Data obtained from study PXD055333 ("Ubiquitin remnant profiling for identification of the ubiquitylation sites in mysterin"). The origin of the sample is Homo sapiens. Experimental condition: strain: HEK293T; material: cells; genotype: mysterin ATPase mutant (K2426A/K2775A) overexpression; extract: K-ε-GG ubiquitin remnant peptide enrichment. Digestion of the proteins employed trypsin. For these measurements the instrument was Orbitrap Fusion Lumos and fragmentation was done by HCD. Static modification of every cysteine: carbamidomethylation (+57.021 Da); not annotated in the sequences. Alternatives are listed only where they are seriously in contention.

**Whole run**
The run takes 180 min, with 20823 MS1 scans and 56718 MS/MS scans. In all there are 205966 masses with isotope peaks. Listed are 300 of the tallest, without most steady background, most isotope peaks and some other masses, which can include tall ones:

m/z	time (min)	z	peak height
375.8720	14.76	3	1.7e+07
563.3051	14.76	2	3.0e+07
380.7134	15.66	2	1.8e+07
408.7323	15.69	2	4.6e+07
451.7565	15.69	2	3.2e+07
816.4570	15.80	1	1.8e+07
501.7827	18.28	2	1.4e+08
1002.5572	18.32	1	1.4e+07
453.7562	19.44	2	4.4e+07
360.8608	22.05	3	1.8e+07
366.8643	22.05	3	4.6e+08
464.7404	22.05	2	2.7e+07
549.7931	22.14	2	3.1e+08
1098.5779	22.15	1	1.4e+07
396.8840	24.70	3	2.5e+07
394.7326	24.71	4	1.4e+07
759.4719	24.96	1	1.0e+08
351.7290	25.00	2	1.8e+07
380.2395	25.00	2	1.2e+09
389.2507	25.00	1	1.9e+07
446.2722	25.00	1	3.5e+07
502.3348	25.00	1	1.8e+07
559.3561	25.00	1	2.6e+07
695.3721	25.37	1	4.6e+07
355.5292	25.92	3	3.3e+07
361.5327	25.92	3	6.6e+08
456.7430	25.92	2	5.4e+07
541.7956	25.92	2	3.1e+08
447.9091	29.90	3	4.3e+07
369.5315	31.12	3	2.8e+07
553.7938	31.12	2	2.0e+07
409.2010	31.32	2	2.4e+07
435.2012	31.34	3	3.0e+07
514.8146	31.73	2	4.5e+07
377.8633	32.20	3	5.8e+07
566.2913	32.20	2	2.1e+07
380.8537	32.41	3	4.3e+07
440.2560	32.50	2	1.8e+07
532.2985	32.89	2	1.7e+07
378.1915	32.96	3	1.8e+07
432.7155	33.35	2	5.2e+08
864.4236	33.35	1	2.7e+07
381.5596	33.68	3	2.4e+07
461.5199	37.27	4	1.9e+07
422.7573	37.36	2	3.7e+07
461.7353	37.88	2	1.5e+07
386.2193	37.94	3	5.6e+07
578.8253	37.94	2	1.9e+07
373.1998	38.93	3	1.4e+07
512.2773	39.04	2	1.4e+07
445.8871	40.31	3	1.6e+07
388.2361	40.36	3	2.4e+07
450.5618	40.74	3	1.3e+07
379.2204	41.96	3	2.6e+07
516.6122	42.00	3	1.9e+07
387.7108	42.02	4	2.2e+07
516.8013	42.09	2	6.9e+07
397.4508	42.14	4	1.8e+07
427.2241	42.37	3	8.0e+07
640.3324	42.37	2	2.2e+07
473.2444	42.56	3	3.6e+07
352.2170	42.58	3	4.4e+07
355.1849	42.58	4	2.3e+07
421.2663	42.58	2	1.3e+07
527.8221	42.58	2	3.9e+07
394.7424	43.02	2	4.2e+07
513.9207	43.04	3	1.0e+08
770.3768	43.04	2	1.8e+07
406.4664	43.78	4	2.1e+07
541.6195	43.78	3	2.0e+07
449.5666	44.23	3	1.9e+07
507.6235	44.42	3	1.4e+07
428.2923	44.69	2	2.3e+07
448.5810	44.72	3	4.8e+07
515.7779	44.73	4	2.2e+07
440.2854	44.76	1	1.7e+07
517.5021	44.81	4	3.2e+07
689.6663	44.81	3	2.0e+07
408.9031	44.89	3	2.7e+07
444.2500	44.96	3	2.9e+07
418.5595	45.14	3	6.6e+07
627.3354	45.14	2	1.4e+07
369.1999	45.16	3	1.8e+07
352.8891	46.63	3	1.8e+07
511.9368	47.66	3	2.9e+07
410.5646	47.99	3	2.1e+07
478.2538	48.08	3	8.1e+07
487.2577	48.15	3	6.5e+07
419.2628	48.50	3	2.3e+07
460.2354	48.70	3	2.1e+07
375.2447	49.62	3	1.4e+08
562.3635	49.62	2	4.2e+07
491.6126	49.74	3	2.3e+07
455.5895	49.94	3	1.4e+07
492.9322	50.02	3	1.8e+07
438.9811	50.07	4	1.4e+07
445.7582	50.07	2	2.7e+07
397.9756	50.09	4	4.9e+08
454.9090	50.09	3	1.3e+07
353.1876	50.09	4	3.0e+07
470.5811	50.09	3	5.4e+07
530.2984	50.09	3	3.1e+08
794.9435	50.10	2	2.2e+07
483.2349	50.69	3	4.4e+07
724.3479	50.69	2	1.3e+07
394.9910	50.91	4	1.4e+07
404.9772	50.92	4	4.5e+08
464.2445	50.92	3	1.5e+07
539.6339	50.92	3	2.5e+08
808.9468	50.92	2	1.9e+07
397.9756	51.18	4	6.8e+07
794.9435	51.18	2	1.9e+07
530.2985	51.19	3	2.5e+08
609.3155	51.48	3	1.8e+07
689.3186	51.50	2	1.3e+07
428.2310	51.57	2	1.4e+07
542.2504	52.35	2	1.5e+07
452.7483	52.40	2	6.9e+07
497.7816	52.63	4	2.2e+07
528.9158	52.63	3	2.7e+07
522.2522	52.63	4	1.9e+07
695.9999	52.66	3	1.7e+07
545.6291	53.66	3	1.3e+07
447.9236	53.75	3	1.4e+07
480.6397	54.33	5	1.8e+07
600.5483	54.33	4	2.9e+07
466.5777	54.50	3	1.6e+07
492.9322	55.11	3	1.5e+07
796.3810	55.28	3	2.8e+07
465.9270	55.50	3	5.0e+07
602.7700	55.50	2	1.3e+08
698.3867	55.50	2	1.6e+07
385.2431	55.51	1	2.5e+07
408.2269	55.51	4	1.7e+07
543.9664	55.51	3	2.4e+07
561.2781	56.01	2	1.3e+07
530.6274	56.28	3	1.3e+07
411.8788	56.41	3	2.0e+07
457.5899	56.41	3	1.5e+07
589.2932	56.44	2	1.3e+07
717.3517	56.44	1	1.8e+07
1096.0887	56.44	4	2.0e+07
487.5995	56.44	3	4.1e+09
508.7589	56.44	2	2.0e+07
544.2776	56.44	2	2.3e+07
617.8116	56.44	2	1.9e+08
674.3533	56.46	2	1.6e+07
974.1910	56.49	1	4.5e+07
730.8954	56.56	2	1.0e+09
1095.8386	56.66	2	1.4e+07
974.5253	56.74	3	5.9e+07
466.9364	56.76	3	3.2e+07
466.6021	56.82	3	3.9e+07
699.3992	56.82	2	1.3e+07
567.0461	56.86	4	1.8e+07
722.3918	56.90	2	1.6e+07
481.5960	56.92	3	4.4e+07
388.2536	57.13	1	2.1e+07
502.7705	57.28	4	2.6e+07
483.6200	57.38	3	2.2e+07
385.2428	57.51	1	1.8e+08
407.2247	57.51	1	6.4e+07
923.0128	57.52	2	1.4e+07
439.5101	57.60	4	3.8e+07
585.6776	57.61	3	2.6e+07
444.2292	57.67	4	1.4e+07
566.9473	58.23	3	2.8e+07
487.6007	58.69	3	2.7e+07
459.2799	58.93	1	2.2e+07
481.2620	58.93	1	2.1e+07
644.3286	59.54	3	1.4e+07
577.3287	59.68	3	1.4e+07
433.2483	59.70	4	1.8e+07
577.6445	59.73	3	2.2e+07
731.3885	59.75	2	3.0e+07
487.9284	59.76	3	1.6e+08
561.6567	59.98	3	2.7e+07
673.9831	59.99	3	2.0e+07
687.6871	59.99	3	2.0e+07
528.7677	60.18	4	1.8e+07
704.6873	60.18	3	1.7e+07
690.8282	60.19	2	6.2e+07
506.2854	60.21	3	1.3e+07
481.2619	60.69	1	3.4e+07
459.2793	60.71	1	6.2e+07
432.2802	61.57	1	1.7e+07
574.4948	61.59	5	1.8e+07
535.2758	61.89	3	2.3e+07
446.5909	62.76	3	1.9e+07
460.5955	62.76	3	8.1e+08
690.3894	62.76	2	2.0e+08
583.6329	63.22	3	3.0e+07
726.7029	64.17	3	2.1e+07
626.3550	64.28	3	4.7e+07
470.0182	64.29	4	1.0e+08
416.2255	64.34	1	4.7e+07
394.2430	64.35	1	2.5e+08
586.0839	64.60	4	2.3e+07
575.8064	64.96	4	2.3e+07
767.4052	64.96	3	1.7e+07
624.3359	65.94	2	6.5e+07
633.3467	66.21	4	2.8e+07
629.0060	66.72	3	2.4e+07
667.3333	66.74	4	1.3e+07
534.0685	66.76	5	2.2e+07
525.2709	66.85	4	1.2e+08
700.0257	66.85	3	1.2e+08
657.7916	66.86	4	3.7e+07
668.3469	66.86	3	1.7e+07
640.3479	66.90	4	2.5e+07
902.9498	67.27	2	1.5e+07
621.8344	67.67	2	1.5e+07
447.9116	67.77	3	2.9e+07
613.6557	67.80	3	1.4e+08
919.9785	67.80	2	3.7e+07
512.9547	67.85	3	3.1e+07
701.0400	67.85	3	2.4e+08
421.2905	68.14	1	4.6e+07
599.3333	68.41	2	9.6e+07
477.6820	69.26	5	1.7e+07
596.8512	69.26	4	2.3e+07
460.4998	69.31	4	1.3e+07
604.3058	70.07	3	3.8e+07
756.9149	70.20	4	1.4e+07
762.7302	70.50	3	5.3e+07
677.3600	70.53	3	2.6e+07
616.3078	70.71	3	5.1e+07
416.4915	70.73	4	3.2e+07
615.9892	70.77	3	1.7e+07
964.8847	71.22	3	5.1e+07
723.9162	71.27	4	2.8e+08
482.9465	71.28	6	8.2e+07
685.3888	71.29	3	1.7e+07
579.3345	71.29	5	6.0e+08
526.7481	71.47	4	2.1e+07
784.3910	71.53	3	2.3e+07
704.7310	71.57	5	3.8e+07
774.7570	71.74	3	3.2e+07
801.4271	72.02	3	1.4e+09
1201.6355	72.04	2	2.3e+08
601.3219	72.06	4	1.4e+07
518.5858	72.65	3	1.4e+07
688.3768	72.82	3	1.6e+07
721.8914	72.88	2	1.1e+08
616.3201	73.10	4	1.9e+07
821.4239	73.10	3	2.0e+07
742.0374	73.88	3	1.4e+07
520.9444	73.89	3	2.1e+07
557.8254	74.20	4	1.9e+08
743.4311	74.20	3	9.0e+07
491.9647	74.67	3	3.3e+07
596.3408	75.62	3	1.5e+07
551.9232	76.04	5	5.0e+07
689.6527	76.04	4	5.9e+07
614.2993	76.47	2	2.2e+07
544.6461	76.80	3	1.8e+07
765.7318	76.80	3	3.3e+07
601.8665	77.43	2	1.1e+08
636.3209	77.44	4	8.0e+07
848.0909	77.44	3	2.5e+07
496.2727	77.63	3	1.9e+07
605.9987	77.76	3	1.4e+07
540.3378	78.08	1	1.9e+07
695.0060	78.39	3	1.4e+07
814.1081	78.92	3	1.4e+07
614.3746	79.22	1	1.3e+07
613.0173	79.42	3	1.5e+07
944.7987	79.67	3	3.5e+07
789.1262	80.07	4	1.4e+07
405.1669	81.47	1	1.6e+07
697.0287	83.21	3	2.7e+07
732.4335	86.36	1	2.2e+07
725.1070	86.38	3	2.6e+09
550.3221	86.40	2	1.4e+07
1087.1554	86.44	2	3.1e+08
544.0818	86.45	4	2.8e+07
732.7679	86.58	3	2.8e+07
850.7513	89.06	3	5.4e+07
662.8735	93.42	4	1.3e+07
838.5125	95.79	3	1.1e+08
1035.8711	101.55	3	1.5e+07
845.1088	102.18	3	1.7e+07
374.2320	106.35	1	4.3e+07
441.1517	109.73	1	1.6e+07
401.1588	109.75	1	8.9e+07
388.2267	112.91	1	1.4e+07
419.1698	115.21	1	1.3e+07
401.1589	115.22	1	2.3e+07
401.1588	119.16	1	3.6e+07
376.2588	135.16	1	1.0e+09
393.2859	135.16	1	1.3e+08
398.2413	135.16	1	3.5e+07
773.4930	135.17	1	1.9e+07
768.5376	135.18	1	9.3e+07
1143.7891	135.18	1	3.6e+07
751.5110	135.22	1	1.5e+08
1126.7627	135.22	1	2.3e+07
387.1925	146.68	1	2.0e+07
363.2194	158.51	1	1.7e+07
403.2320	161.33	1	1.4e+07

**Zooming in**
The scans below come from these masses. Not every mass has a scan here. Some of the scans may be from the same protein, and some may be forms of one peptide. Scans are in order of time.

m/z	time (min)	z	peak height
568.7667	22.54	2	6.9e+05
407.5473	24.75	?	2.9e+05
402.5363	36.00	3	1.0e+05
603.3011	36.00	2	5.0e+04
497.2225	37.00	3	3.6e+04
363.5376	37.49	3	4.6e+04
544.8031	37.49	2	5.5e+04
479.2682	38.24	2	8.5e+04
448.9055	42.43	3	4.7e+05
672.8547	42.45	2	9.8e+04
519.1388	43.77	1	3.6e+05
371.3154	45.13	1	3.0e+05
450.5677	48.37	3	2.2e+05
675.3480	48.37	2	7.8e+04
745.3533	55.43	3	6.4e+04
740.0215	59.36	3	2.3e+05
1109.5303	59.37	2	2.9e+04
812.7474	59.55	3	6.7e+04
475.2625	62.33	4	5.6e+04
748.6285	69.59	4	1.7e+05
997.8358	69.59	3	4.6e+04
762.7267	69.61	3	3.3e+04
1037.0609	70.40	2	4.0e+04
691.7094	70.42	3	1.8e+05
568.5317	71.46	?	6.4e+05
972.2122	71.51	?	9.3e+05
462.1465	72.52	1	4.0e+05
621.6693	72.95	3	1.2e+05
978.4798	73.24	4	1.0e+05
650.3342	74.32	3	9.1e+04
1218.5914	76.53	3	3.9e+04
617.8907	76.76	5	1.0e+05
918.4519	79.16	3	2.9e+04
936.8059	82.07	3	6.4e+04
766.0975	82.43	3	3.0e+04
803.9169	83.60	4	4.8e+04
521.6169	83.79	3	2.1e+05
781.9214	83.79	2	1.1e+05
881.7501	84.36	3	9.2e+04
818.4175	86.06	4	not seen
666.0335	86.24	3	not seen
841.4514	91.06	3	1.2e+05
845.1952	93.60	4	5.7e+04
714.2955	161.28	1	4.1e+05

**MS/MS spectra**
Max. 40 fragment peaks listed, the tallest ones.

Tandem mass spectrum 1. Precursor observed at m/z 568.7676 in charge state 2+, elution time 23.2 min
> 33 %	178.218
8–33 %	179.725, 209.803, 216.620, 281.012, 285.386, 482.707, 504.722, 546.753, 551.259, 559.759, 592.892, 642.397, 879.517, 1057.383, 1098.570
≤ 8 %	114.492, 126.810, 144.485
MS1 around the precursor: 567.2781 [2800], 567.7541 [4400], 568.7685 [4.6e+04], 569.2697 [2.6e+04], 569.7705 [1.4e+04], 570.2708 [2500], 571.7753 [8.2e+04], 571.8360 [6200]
Peak identities: nothing assigned
Potential peptides: unidentified

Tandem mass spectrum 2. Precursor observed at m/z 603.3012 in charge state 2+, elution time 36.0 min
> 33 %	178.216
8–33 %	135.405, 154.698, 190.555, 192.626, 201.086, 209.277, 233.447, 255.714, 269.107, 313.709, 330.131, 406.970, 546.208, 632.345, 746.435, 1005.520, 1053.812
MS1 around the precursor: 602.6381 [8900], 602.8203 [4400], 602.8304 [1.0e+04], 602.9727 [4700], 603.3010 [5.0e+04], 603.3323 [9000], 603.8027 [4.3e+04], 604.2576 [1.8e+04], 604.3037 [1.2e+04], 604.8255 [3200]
Peak identities: y4 (632.345) | y7 +EML (1005.520) | b2 +AE (201.086) | b3 +E (330.131)
Potential peptides:
  AEEMLSK[GG]QR (confidence 0.90)

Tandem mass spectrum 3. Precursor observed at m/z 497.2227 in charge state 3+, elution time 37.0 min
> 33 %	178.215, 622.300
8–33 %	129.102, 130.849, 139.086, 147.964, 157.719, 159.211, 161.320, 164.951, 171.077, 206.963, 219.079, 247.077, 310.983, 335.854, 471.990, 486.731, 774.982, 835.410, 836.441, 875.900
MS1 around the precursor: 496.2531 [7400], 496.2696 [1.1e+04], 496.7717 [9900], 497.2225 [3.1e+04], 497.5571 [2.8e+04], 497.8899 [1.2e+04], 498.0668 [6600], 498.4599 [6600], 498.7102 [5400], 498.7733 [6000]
Peak identities: y6 (835.410) | y7 2+ +H (486.731) | y10 2+ +AEA (622.300) | b2 +DM (247.077) | a2 (219.079)
Potential peptides:
  DMAEAHK[GG]EAMSR (confidence 0.90)

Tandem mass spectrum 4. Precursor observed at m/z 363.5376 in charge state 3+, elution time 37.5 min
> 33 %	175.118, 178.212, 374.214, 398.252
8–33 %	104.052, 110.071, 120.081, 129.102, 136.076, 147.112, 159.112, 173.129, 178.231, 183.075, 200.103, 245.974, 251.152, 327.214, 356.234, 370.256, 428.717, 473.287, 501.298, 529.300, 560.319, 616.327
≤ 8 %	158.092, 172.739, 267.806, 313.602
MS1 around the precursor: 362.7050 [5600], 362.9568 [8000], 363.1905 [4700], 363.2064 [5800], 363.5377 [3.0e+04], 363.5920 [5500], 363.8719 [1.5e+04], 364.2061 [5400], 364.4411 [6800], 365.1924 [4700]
Peak identities: y1 +R (175.118) | y3 +AQ (374.214) | y4 +V (473.287) | y5 +S (560.319) | b3 +RVA (327.214) | b4 +A (398.252) | b5 +M (529.300) | b6 +S (616.327) | y1-NH3 (158.092) | b2-NH3 2+ (120.081) | a4 (370.256) | a5 (501.298) | int(AQ) (200.103) | imm M (104.052)
Potential peptides:
  RVAAMSVAQR (confidence 0.95)

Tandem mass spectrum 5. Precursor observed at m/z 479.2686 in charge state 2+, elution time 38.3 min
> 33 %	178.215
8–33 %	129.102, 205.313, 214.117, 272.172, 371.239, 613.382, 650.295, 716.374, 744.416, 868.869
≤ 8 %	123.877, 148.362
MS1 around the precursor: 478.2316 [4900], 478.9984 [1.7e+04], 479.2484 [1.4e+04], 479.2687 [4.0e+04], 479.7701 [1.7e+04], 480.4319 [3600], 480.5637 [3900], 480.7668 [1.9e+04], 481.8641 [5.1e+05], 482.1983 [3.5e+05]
Peak identities: y2 +PR (272.172) | y3 +V (371.239) | y4 +K[GG] (613.382) | y5 +M (744.416) | b2 +VN (214.117)
Potential peptides:
  VNMK[GG]VPR (confidence 0.99)

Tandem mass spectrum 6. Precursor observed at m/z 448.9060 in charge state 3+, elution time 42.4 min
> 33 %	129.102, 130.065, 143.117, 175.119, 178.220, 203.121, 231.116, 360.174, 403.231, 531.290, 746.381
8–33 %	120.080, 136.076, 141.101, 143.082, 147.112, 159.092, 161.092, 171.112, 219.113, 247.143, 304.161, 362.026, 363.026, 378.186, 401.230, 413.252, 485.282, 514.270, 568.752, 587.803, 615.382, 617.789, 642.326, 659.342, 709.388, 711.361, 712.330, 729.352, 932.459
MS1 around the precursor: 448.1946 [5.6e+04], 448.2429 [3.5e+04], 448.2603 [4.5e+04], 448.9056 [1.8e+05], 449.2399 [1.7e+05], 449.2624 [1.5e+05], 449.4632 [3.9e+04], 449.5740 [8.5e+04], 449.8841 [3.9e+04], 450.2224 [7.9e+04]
Peak identities: y1 +R (175.119) | y2 +E (304.161) | y3 +V (403.231) | y4 +Q (531.290) | y5 +Q (659.342) | y6 +S (746.381) | y7 +W (932.459) | y8 2+ +K[GG] (587.803) | b2 +AV (171.112) | b3 +K[GG] (413.252) | y5-NH3 (642.326) | y6-NH3 (729.352) | a2 (143.117) | imm W (159.092)
Potential peptides:
  AVK[GG]WSQQVER (confidence 0.99)

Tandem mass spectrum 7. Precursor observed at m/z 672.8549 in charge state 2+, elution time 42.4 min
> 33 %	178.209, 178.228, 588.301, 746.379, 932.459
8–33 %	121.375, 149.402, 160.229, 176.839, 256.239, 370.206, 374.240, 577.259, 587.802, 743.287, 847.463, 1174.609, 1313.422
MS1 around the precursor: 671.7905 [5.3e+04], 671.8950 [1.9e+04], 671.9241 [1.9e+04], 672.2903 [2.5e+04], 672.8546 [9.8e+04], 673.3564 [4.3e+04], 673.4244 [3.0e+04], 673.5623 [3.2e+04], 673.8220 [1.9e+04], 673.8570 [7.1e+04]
Same neutral mass as scan 6, at another charge and at about the same time. Recurring here: scan 6's y6, y7 and y8 2+.
Peak identities: y6 (746.379) | y7 +W (932.459) | y8 +K[GG] (1174.609) | y8 2+ (587.802)
Potential peptides:
  AVK[GG]WSQQVER (confidence 0.90)

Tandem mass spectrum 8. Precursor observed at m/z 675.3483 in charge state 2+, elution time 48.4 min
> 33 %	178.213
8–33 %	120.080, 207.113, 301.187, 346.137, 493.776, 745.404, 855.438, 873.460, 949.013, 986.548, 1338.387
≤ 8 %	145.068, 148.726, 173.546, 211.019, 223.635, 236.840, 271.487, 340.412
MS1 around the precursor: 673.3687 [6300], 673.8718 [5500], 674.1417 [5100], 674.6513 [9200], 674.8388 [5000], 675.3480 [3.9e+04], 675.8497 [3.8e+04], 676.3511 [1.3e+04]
Peak identities: y3 +GPK (301.187) | y6 +K[GG]AM (745.404) | y7 +Q (873.460) | y8 +L (986.548) | y8 2+ (493.776) | b3-H2O (346.137) | a2 (207.113) | imm F (120.080)
Potential peptides:
  FSELQK[GG]AMGPK (confidence 0.90)

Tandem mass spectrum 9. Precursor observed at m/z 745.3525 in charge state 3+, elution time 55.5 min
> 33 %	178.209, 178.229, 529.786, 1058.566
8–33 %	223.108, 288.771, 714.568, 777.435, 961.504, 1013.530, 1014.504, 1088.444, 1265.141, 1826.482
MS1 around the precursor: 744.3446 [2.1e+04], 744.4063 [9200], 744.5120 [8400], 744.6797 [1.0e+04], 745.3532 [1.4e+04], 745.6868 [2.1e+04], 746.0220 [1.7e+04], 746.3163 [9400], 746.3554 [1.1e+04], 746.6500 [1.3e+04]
Peak identities: y5 (777.435) | y7 +PS (961.504) | y8 +P (1058.566) | y8 2+ (529.786) | b9-NH3 (1088.444) | a2 (223.108)
Potential peptides:
  SYLM[Oxidation]TNYESAPPSPQYK[GG]K (confidence 0.50)
  SYLM[Oxidation]TNYESAPPSPQYKK[GG] (confidence 0.10)
These differ only in where the modification sits.

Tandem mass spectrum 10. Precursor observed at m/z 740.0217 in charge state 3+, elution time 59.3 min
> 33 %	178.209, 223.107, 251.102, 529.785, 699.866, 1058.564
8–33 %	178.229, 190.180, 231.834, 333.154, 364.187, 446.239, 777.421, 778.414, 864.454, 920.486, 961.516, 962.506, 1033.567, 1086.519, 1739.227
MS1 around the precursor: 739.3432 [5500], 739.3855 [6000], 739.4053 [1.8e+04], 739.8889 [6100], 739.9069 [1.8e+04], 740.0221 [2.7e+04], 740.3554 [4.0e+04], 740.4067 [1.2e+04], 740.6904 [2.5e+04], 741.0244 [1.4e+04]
Peak identities: y5 (777.421) | y6 +S (864.454) | y7 +P (961.516) | y8 +P (1058.564) | y8 2+ (529.785) | b2 +SY (251.102) | b3 +L (364.187) | a2 (223.107)
Potential peptides:
  SYLMTNYESAPPSPQYK[GG]K (confidence 0.85)
  SYLMTNYESAPPSPQYKK[GG] (confidence 0.05)
These differ only in where the modification sits.

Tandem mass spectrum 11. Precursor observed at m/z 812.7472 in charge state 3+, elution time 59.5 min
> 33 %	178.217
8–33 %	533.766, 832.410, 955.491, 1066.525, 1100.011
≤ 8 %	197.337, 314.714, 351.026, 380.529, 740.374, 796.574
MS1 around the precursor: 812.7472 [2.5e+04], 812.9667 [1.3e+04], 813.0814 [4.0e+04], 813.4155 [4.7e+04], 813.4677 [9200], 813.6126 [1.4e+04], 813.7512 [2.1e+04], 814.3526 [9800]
Peak identities: y10 (1066.525) | y10 2+ (533.766) | y14 2+ (740.374) | y16 2+ +PS (832.410) | y18 2+ +FV (955.491)
Potential peptides:
  GLGK[GG]GFVPSPTSQPGGHESLVDR (confidence 0.60)

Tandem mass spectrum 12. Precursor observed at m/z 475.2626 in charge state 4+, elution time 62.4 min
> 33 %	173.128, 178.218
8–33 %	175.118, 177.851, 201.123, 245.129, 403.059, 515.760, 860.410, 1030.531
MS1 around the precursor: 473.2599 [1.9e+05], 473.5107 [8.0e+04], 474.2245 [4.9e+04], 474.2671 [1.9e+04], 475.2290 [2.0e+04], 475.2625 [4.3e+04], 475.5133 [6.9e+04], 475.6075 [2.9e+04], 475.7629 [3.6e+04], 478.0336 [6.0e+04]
Peak identities: y1 +R (175.118) | y9 2+ (515.760) | b2 +SL (201.123) | a2 (173.128)
Potential peptides:
  SLVK[GG]VNLSGCHLTSLR (confidence 0.60)

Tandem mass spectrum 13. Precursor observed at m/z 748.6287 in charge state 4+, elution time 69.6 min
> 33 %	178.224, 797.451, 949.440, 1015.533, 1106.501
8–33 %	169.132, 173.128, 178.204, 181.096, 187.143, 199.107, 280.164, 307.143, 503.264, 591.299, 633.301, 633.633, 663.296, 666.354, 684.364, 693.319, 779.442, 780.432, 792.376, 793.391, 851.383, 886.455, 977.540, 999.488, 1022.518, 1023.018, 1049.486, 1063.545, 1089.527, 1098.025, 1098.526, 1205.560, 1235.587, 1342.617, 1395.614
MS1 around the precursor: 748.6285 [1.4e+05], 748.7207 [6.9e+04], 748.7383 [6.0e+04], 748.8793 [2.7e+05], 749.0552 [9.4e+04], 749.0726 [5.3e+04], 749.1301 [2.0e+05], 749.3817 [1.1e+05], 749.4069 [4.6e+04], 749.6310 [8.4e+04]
Peak identities: y2 +CK (307.143) | y4 +PV (503.264) | y5 +C (663.296) | y9 (1049.486) | y10 +G (1106.501) | y11 +V (1205.560) | y12 +H (1342.617) | y15 2+ +TEE (851.383) | y17 2+ +PV (949.440) | y17 3+ (633.301) | y20 2+ +PTV (1098.025) | b5 (684.364) | b6 +L (797.451) | b18 2+ (1015.533) | y20-NH3 2+ (1089.527) | b5-H2O (666.354) | b6-H2O (779.442) | b6-NH3 (780.432) | b8-H2O (977.540) | int(PT-H2O) (181.096) | int(PT) (199.107) | int(PVTEEH) (693.319) | y17 3+ M+1 (633.633) | y20 2+ M+1 (1098.526)
Potential peptides:
  EK[GG]IQALPTVPVTEEHVGSGLECPVCK (confidence 0.90)

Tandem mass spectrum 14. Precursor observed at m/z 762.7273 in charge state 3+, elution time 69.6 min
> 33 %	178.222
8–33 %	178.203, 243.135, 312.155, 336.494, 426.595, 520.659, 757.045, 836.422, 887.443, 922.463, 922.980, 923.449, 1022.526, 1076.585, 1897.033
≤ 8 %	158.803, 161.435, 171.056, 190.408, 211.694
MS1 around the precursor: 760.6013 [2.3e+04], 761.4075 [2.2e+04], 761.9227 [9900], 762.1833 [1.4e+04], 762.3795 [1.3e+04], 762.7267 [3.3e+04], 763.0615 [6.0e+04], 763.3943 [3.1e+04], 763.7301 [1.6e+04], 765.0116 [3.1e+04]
Peak identities: y14 2+ (836.422) | y16 2+ +AT (922.463) | y18 2+ +SI (1022.526) | b2 +LE (243.135) | b3-H2O (312.155) | precursor-NH3 3+ (757.045)
Potential peptides:
  LESIATTLVSHK[GG]ADVDMVDK (confidence 0.55)
  LESIATTLVSHKADVDMVDK[GG] (confidence 0.05)
These differ only in where the modification sits.

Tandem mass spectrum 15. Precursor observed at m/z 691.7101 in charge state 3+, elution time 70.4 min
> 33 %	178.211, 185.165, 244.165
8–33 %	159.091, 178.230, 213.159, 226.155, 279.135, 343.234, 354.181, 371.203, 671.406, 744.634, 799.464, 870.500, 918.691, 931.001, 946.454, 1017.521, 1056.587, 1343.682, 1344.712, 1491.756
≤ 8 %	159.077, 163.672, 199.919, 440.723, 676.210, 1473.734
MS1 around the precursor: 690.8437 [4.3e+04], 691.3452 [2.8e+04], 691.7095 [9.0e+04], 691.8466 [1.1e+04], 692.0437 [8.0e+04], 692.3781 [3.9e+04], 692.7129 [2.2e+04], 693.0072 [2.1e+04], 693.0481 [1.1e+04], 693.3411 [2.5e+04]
Peak identities: y2 +PK (244.165) | y3 +V (343.234) | y6 +NTI (671.406) | y7 +Q (799.464) | y8 +A (870.500) | y9 +W (1056.587) | y12 +GTE (1343.682) | y15 2+ +QK[GG]F (931.001) | b2 +LV (213.159) | b8 (1017.521) | y2-H2O (226.155) | y13-NH3 (1473.734) | a2 (185.165) | int(GT) (159.077) | int(QK[GG]) (371.203) | imm W (159.091)
Potential peptides:
  LVQK[GG]FGTEWAQNTIVPK (confidence 0.99)

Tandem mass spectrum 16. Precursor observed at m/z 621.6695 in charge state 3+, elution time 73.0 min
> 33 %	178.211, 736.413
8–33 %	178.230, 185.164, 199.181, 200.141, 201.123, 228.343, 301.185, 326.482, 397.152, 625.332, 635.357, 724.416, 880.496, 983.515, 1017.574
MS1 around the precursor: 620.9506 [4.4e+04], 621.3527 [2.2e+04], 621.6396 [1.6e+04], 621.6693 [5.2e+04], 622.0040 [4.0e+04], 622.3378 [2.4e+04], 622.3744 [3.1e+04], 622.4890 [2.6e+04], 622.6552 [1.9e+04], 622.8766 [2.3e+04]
Peak identities: y6 (724.416) | y8 +MQ (983.515) | b2 +KA (200.141) | b8 (880.496)
Potential peptides:
  KALVTGYFMQVAHLER (confidence 0.90)

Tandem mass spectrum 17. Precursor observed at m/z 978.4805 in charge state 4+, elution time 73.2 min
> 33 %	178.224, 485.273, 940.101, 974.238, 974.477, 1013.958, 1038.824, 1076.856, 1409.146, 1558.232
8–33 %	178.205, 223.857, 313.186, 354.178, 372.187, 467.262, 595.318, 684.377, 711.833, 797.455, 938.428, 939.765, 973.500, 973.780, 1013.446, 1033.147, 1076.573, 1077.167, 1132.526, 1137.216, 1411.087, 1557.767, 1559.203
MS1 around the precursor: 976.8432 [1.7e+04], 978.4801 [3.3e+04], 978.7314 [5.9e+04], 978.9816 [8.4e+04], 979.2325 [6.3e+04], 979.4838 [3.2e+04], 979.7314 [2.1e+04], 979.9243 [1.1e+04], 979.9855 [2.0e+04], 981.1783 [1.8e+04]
Relative to scan 13, this peptide measures about 919.41 Da heavier. The peaks in common include that scan's b5 and b6. Moved by the same mass, divided by the ion's charge: that scan's y17 2+ to 1409.146 (y25 2+ here), y17 3+ to 939.765 (y25 3+ here).
Peak identities: y8 (938.428) | y12 2+ (711.833) | y18 2+ (1013.446) | y25 2+ (1409.146) | y25 3+ (939.765) | y28 3+ +PTV (1038.824) | b2 +EK[GG] (372.187) | b3 +I (485.273) | b5 +QA (684.377) | b6 +L (797.455) | b2-H2O (354.178) | b3-H2O (467.262) | b4-H2O (595.318) | precursor-NH3 4+ (974.238) | int(IQA) (313.186)
Potential peptides:
  EK[GG]IQALPTVPVTEEHVGSGLECPVCKDDYALGER (confidence 0.60)

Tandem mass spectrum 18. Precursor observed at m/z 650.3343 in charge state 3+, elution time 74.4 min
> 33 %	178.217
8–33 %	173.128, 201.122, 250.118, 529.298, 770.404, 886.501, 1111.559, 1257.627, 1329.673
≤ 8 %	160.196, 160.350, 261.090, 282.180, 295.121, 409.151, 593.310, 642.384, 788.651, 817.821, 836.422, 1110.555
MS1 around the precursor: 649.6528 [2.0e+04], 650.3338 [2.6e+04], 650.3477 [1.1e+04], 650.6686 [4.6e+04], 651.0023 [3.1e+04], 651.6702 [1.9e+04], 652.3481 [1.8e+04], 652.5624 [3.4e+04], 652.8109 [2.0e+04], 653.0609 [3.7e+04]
Peak identities: y5 (529.298) | y6 +L (642.384) | y8 +PF (886.501) | b2 +SL (201.122) | a2 (173.128)
Potential peptides:
  SLMETMK[GG]QPFLPGEVK (confidence 0.90)

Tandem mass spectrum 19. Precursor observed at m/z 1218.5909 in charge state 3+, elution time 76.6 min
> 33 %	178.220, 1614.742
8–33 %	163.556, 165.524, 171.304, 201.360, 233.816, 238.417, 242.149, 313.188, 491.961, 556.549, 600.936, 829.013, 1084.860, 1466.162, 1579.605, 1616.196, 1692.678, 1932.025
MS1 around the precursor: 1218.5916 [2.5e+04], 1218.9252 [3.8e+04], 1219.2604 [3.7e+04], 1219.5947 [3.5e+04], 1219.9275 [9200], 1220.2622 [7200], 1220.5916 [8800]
Peak identities: y25 2+ (1466.162) | y28 2+ +PTV (1614.742) | b2 +IQ (242.149) | b3 +A (313.188)
Potential peptides:
  IQALPTVPVTEEHVGSGLECPVCK[GG]DDYALGER (confidence 0.60)

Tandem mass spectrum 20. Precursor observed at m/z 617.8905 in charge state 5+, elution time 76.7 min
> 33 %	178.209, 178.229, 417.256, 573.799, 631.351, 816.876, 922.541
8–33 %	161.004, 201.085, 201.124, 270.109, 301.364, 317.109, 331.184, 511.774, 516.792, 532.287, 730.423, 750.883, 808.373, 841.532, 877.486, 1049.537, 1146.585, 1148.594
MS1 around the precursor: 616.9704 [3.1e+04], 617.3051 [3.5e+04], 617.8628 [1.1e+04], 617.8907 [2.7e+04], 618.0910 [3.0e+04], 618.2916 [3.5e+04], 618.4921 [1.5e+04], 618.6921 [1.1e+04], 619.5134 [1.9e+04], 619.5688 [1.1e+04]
Peak identities: y2 +K[GG]R (417.256) | y3 +D (532.287) | y4 +V (631.351) | y5 +V (730.423) | y6 +F (877.486) | y8 +GD (1049.537) | y9 +P (1146.585) | y9 2+ (573.799) | b3 +SND (317.109) | b14 2+ (816.876) | int(PGD) (270.109)
Potential peptides:
  SNDLFPVHHLDNNEFCPGDFVVDK[GG]R (confidence 0.90)

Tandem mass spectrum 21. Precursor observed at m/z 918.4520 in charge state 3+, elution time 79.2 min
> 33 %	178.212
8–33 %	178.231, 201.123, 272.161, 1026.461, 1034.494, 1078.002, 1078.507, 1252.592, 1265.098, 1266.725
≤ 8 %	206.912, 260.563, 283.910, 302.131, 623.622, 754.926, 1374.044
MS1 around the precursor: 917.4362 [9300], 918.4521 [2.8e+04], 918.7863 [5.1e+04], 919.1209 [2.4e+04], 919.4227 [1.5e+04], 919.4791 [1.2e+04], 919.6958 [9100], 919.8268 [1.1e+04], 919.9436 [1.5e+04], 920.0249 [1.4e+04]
Peak identities: y10 (1252.592) | y18 2+ (1034.494) | y19 2+ +S (1078.002) | b2 +SL (201.123) | b3 +A (272.161) | y19 2+ M+1 (1078.507)
Potential peptides:
  SLAIDVSPGFDASQLSSECK[GG]ATLSR (confidence 0.60)

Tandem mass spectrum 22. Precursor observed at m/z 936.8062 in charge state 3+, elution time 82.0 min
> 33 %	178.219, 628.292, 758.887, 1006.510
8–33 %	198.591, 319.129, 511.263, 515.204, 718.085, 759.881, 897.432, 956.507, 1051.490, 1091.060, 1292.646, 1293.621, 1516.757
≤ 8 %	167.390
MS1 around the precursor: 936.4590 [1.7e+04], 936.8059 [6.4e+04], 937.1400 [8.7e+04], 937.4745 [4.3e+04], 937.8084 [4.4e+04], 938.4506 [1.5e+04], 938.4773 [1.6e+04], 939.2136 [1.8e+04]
Peak identities: y8 (1006.510) | y12 (1516.757) | y12 2+ (758.887) | y17 2+ (956.507) | y20 2+ +PAT (1091.060) | b4 (515.204) | b5 +I (628.292) | b8 +PAT (897.432) | b10 +PG (1051.490) | b13 +IGA (1292.646) | int(PGNK[GG]) (511.263)
Potential peptides:
  [Acetyl]-MFHGIPATPGIGAPGNK[GG]PELYEEVK (confidence 0.90)

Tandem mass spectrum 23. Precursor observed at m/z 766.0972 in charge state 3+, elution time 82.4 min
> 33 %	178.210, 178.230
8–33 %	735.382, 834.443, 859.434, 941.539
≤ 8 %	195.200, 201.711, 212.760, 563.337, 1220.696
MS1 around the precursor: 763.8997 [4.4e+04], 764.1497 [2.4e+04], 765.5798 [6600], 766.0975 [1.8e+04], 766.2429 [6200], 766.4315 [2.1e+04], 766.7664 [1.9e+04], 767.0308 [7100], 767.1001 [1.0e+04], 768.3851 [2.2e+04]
Peak identities: y5 (563.337) | y7 +GD (735.382) | y8 +V (834.443) | b12 (1220.696)
Potential peptides:
  TSNLLLSHAGILK[GG]VGDFGLAR (confidence 0.60)

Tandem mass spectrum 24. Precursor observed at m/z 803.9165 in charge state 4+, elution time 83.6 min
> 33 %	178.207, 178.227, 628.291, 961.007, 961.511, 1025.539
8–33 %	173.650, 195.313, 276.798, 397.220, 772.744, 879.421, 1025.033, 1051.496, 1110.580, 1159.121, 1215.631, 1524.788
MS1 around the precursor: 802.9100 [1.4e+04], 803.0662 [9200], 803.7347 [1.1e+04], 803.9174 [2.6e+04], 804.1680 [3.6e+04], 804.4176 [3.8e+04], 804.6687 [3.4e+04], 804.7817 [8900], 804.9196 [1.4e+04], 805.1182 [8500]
Peak identities: y11 (1524.788) | y15 2+ (961.007) | y17 2+ +GA (1025.033) | y20 3+ +PGI (772.744) | b5 (628.291) | b10 (1051.496) | b8-H2O (879.421) | int(PGNK) (397.220) | y15 2+ M+1 (961.511) | y17 2+ M+1 (1025.539)
Potential peptides:
  [Acetyl]-MFHGIPATPGIGAPGNKPELYEEVK[GG]LYK (confidence 0.45)
  [Acetyl]-MFHGIPATPGIGAPGNKPELYEEVKLYK[GG] (confidence 0.10)
These differ only in where the modification sits.

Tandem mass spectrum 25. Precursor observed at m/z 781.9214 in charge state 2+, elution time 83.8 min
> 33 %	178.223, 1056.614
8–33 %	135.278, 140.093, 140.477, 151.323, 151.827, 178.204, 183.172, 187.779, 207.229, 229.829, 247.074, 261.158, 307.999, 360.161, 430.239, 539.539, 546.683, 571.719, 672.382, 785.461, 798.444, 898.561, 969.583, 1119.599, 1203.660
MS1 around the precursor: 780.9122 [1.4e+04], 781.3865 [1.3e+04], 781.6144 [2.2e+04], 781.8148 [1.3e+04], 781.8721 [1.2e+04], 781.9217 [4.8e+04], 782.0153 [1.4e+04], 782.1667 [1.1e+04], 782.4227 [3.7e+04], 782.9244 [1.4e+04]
Peak identities: y4 (430.239) | y5 +K[GG] (672.382) | y6 +I (785.461) | y7 +L (898.561) | y8 +A (969.583) | y9 +S (1056.614) | b2 +MD (247.074) | b3 +L (360.161)
Potential peptides:
  MDLFSALIK[GG]GPTR (confidence 0.99)

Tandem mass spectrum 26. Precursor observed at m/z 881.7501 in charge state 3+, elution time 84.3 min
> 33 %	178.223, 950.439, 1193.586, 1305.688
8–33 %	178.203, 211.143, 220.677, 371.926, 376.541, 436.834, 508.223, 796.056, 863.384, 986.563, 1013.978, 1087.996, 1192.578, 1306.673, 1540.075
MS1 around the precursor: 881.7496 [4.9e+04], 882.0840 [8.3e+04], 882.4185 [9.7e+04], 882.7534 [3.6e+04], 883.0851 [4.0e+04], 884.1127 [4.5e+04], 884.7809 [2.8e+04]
Peak identities: y4 (508.223) | y8 (950.439) | y9 +K[GG] (1192.578) | y16 2+ (1013.978) | y9 M+1 (1193.586)
Potential peptides:
  DSGPLFNTDYDILK[GG]SNLQNCSK (confidence 0.60)

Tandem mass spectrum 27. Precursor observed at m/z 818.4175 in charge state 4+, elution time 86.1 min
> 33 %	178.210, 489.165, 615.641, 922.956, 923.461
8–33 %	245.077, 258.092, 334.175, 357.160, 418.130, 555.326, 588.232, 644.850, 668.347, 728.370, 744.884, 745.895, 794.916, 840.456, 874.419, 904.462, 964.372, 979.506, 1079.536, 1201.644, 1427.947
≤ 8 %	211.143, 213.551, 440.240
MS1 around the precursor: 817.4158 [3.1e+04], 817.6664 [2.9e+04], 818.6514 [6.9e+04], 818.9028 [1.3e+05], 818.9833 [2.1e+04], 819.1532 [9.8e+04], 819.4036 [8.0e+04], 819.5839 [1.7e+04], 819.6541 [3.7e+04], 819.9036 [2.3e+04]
Peak identities: nothing assigned
Potential peptides: no confident match

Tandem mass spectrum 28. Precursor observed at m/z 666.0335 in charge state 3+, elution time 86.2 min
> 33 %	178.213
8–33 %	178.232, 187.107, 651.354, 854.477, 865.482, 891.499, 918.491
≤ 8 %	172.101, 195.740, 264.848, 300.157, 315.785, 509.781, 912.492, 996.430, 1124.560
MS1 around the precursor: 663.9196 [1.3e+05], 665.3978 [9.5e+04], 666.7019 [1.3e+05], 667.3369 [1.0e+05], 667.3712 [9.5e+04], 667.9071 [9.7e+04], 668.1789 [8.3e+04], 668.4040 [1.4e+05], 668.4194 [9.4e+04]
Peak identities: y4 (651.354) | y6 +TL (865.482) | y14 2+ (891.499) | a2 (187.107)
Potential peptides:
  DVPLVHLDEITLFK[GG]SR (confidence 0.60)

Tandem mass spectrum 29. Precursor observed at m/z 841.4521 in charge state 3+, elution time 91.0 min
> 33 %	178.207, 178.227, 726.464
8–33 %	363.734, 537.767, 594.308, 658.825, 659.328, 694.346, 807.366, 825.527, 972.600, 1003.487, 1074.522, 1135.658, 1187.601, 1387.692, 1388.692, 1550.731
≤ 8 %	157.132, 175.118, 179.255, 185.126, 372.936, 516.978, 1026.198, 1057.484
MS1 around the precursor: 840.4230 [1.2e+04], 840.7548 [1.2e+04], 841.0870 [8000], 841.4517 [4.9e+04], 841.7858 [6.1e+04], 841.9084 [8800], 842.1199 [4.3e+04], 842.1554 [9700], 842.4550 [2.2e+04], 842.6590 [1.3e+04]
Peak identities: y1 +R (175.118) | y5 (726.464) | y5 2+ (363.734) | y6 +V (825.527) | y7 +F (972.600) | y8 +Y (1135.658) | b7 (807.366) | b9 +PV (1003.487) | b10 +A (1074.522) | b10 2+ (537.767) | b11 +L (1187.601) | b11 2+ (594.308) | b12 2+ +E (658.825) | b13 +A (1387.692) | b13 2+ (694.346) | b14 +Y (1550.731) | b10-NH3 (1057.484) | int(AL-CO) (157.132) | int(AL) (185.126) | b12 2+ M+1 (659.328) | b13 M+1 (1388.692)
Potential peptides:
  [Gln->pyro-Glu]-QISQEHTPVALEAYFVPLVK[GG]R (confidence 0.99)

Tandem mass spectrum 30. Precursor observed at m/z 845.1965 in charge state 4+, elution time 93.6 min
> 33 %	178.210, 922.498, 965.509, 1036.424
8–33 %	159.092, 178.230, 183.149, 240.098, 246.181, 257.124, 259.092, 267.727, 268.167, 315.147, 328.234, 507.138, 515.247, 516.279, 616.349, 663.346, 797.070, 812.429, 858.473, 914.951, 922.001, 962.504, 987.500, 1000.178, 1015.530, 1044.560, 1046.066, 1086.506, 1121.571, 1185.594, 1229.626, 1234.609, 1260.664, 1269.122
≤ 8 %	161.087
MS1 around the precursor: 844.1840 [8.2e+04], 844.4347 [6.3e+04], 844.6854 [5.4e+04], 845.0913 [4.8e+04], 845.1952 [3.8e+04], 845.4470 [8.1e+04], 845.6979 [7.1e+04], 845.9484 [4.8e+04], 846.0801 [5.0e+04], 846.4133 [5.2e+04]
Peak identities: y2 +VK (246.181) | y9 (1036.424) | y15 2+ (914.951) | y19 2+ (1121.571) | y20 2+ +Q (1185.594) | b3 +IGP (268.167)
Potential peptides:
  IGPILDTNALQGEVKPVLQK[GG]LGQDEDMDVK (confidence 0.55)

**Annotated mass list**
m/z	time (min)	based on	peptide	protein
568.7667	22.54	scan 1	no label	-
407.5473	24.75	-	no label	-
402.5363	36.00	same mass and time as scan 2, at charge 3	AEEMLSK[GG]QR	GRB2
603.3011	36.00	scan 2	AEEMLSK[GG]QR	GRB2
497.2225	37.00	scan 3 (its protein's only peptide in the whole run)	DMAEAHK[GG]EAMSR	PSMD9 (rests on one peptide)
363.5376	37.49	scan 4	RVAAMSVAQR	DHX15
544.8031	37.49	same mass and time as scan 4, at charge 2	RVAAMSVAQR	DHX15
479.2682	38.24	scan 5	VNMK[GG]VPR	TMEM41B
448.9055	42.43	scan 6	AVK[GG]WSQQVER	TMEM41B
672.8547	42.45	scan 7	AVK[GG]WSQQVER	TMEM41B
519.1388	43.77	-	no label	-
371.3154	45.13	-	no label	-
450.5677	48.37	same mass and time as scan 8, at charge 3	FSELQK[GG]AMGPK	PPP2R1B
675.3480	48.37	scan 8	FSELQK[GG]AMGPK	PPP2R1B
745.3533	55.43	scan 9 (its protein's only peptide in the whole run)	SYLM[Oxidation]TNYESAPPSPQYK[GG]K (uncertain)	GGCT, if the peptide is right (rests on one peptide)
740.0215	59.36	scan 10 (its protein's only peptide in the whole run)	SYLMTNYESAPPSPQYK[GG]K (site uncertain)	GGCT (rests on one peptide)
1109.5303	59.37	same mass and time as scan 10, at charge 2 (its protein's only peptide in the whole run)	SYLMTNYESAPPSPQYK[GG]K (site uncertain)	GGCT (rests on one peptide)
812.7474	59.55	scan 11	GLGK[GG]GFVPSPTSQPGGHESLVDR (uncertain)	VARS1, if the peptide is right
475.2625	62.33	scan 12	SLVK[GG]VNLSGCHLTSLR (uncertain)	FBXL18, if the peptide is right
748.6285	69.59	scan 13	EK[GG]IQALPTVPVTEEHVGSGLECPVCK	RNF126
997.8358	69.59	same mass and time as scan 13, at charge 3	EK[GG]IQALPTVPVTEEHVGSGLECPVCK	RNF126
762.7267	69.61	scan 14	LESIATTLVSHK[GG]ADVDMVDK (uncertain)	ANKFY1, if the peptide is right
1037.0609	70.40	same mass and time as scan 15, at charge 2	LVQK[GG]FGTEWAQNTIVPK	PPP2R1B
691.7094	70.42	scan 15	LVQK[GG]FGTEWAQNTIVPK	PPP2R1B
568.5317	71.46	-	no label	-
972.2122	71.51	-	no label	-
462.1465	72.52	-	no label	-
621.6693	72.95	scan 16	KALVTGYFMQVAHLER	DHX15
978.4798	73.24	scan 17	EK[GG]IQALPTVPVTEEHVGSGLECPVCKDDYALGER (uncertain)	RNF126, if the peptide is right
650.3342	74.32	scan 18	SLMETMK[GG]QPFLPGEVK	CDK11B (or a close relative)
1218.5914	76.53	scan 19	IQALPTVPVTEEHVGSGLECPVCK[GG]DDYALGER (uncertain)	RNF126, if the peptide is right
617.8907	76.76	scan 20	SNDLFPVHHLDNNEFCPGDFVVDK[GG]R	UBE2O
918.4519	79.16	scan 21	SLAIDVSPGFDASQLSSECK[GG]ATLSR (uncertain)	FBXL18, if the peptide is right
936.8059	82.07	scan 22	[Acetyl]-MFHGIPATPGIGAPGNK[GG]PELYEEVK	VPS28
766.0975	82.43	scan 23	TSNLLLSHAGILK[GG]VGDFGLAR (uncertain)	CDK11B (or a close relative), if the peptide is right
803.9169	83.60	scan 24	[Acetyl]-MFHGIPATPGIGAPGNKPELYEEVK[GG]LYK (only a guess)	VPS28, if the peptide is right
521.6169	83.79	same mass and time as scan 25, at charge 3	MDLFSALIK[GG]GPTR	UBE2O
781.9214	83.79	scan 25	MDLFSALIK[GG]GPTR	UBE2O
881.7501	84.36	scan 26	DSGPLFNTDYDILK[GG]SNLQNCSK (uncertain)	POLD3, if the peptide is right
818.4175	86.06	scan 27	no label	-
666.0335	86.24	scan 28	DVPLVHLDEITLFK[GG]SR (uncertain)	FBXL18, if the peptide is right
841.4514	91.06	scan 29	[Gln->pyro-Glu]-QISQEHTPVALEAYFVPLVK[GG]R	PPP2R1B
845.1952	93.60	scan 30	IGPILDTNALQGEVKPVLQK[GG]LGQDEDMDVK (uncertain)	PPP2R1B, if the peptide is right
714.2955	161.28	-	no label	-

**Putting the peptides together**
- Scans 4 and 16: 2 peptides of ATP-dependent RNA helicase DHX15 (DHX15, O43143). These scans cover residues 195-204 and 691-706 of its 795 residues.
- Scans 5, 6 and 7: 2 peptides of Transmembrane protein 41B (TMEM41B, Q5BJD5). These scans cover residues 84-90 and 183-192 of its 291 residues.
- Scans 8, 15 and 29: 3 peptides of Serine/threonine-protein phosphatase 2A 65 kDa regulatory subunit A beta isoform (PPP2R1B, P30154). These scans cover residues 126-146, 279-289 and 481-497 of its 601 residues. Scan 30 may belong here too.
- Scans 20 and 25: 2 peptides of (E3-independent) E2 ubiquitin-conjugating enzyme (UBE2O, Q9C0C9). These scans cover residues 570-594 and 982-994 of its 1292 residues.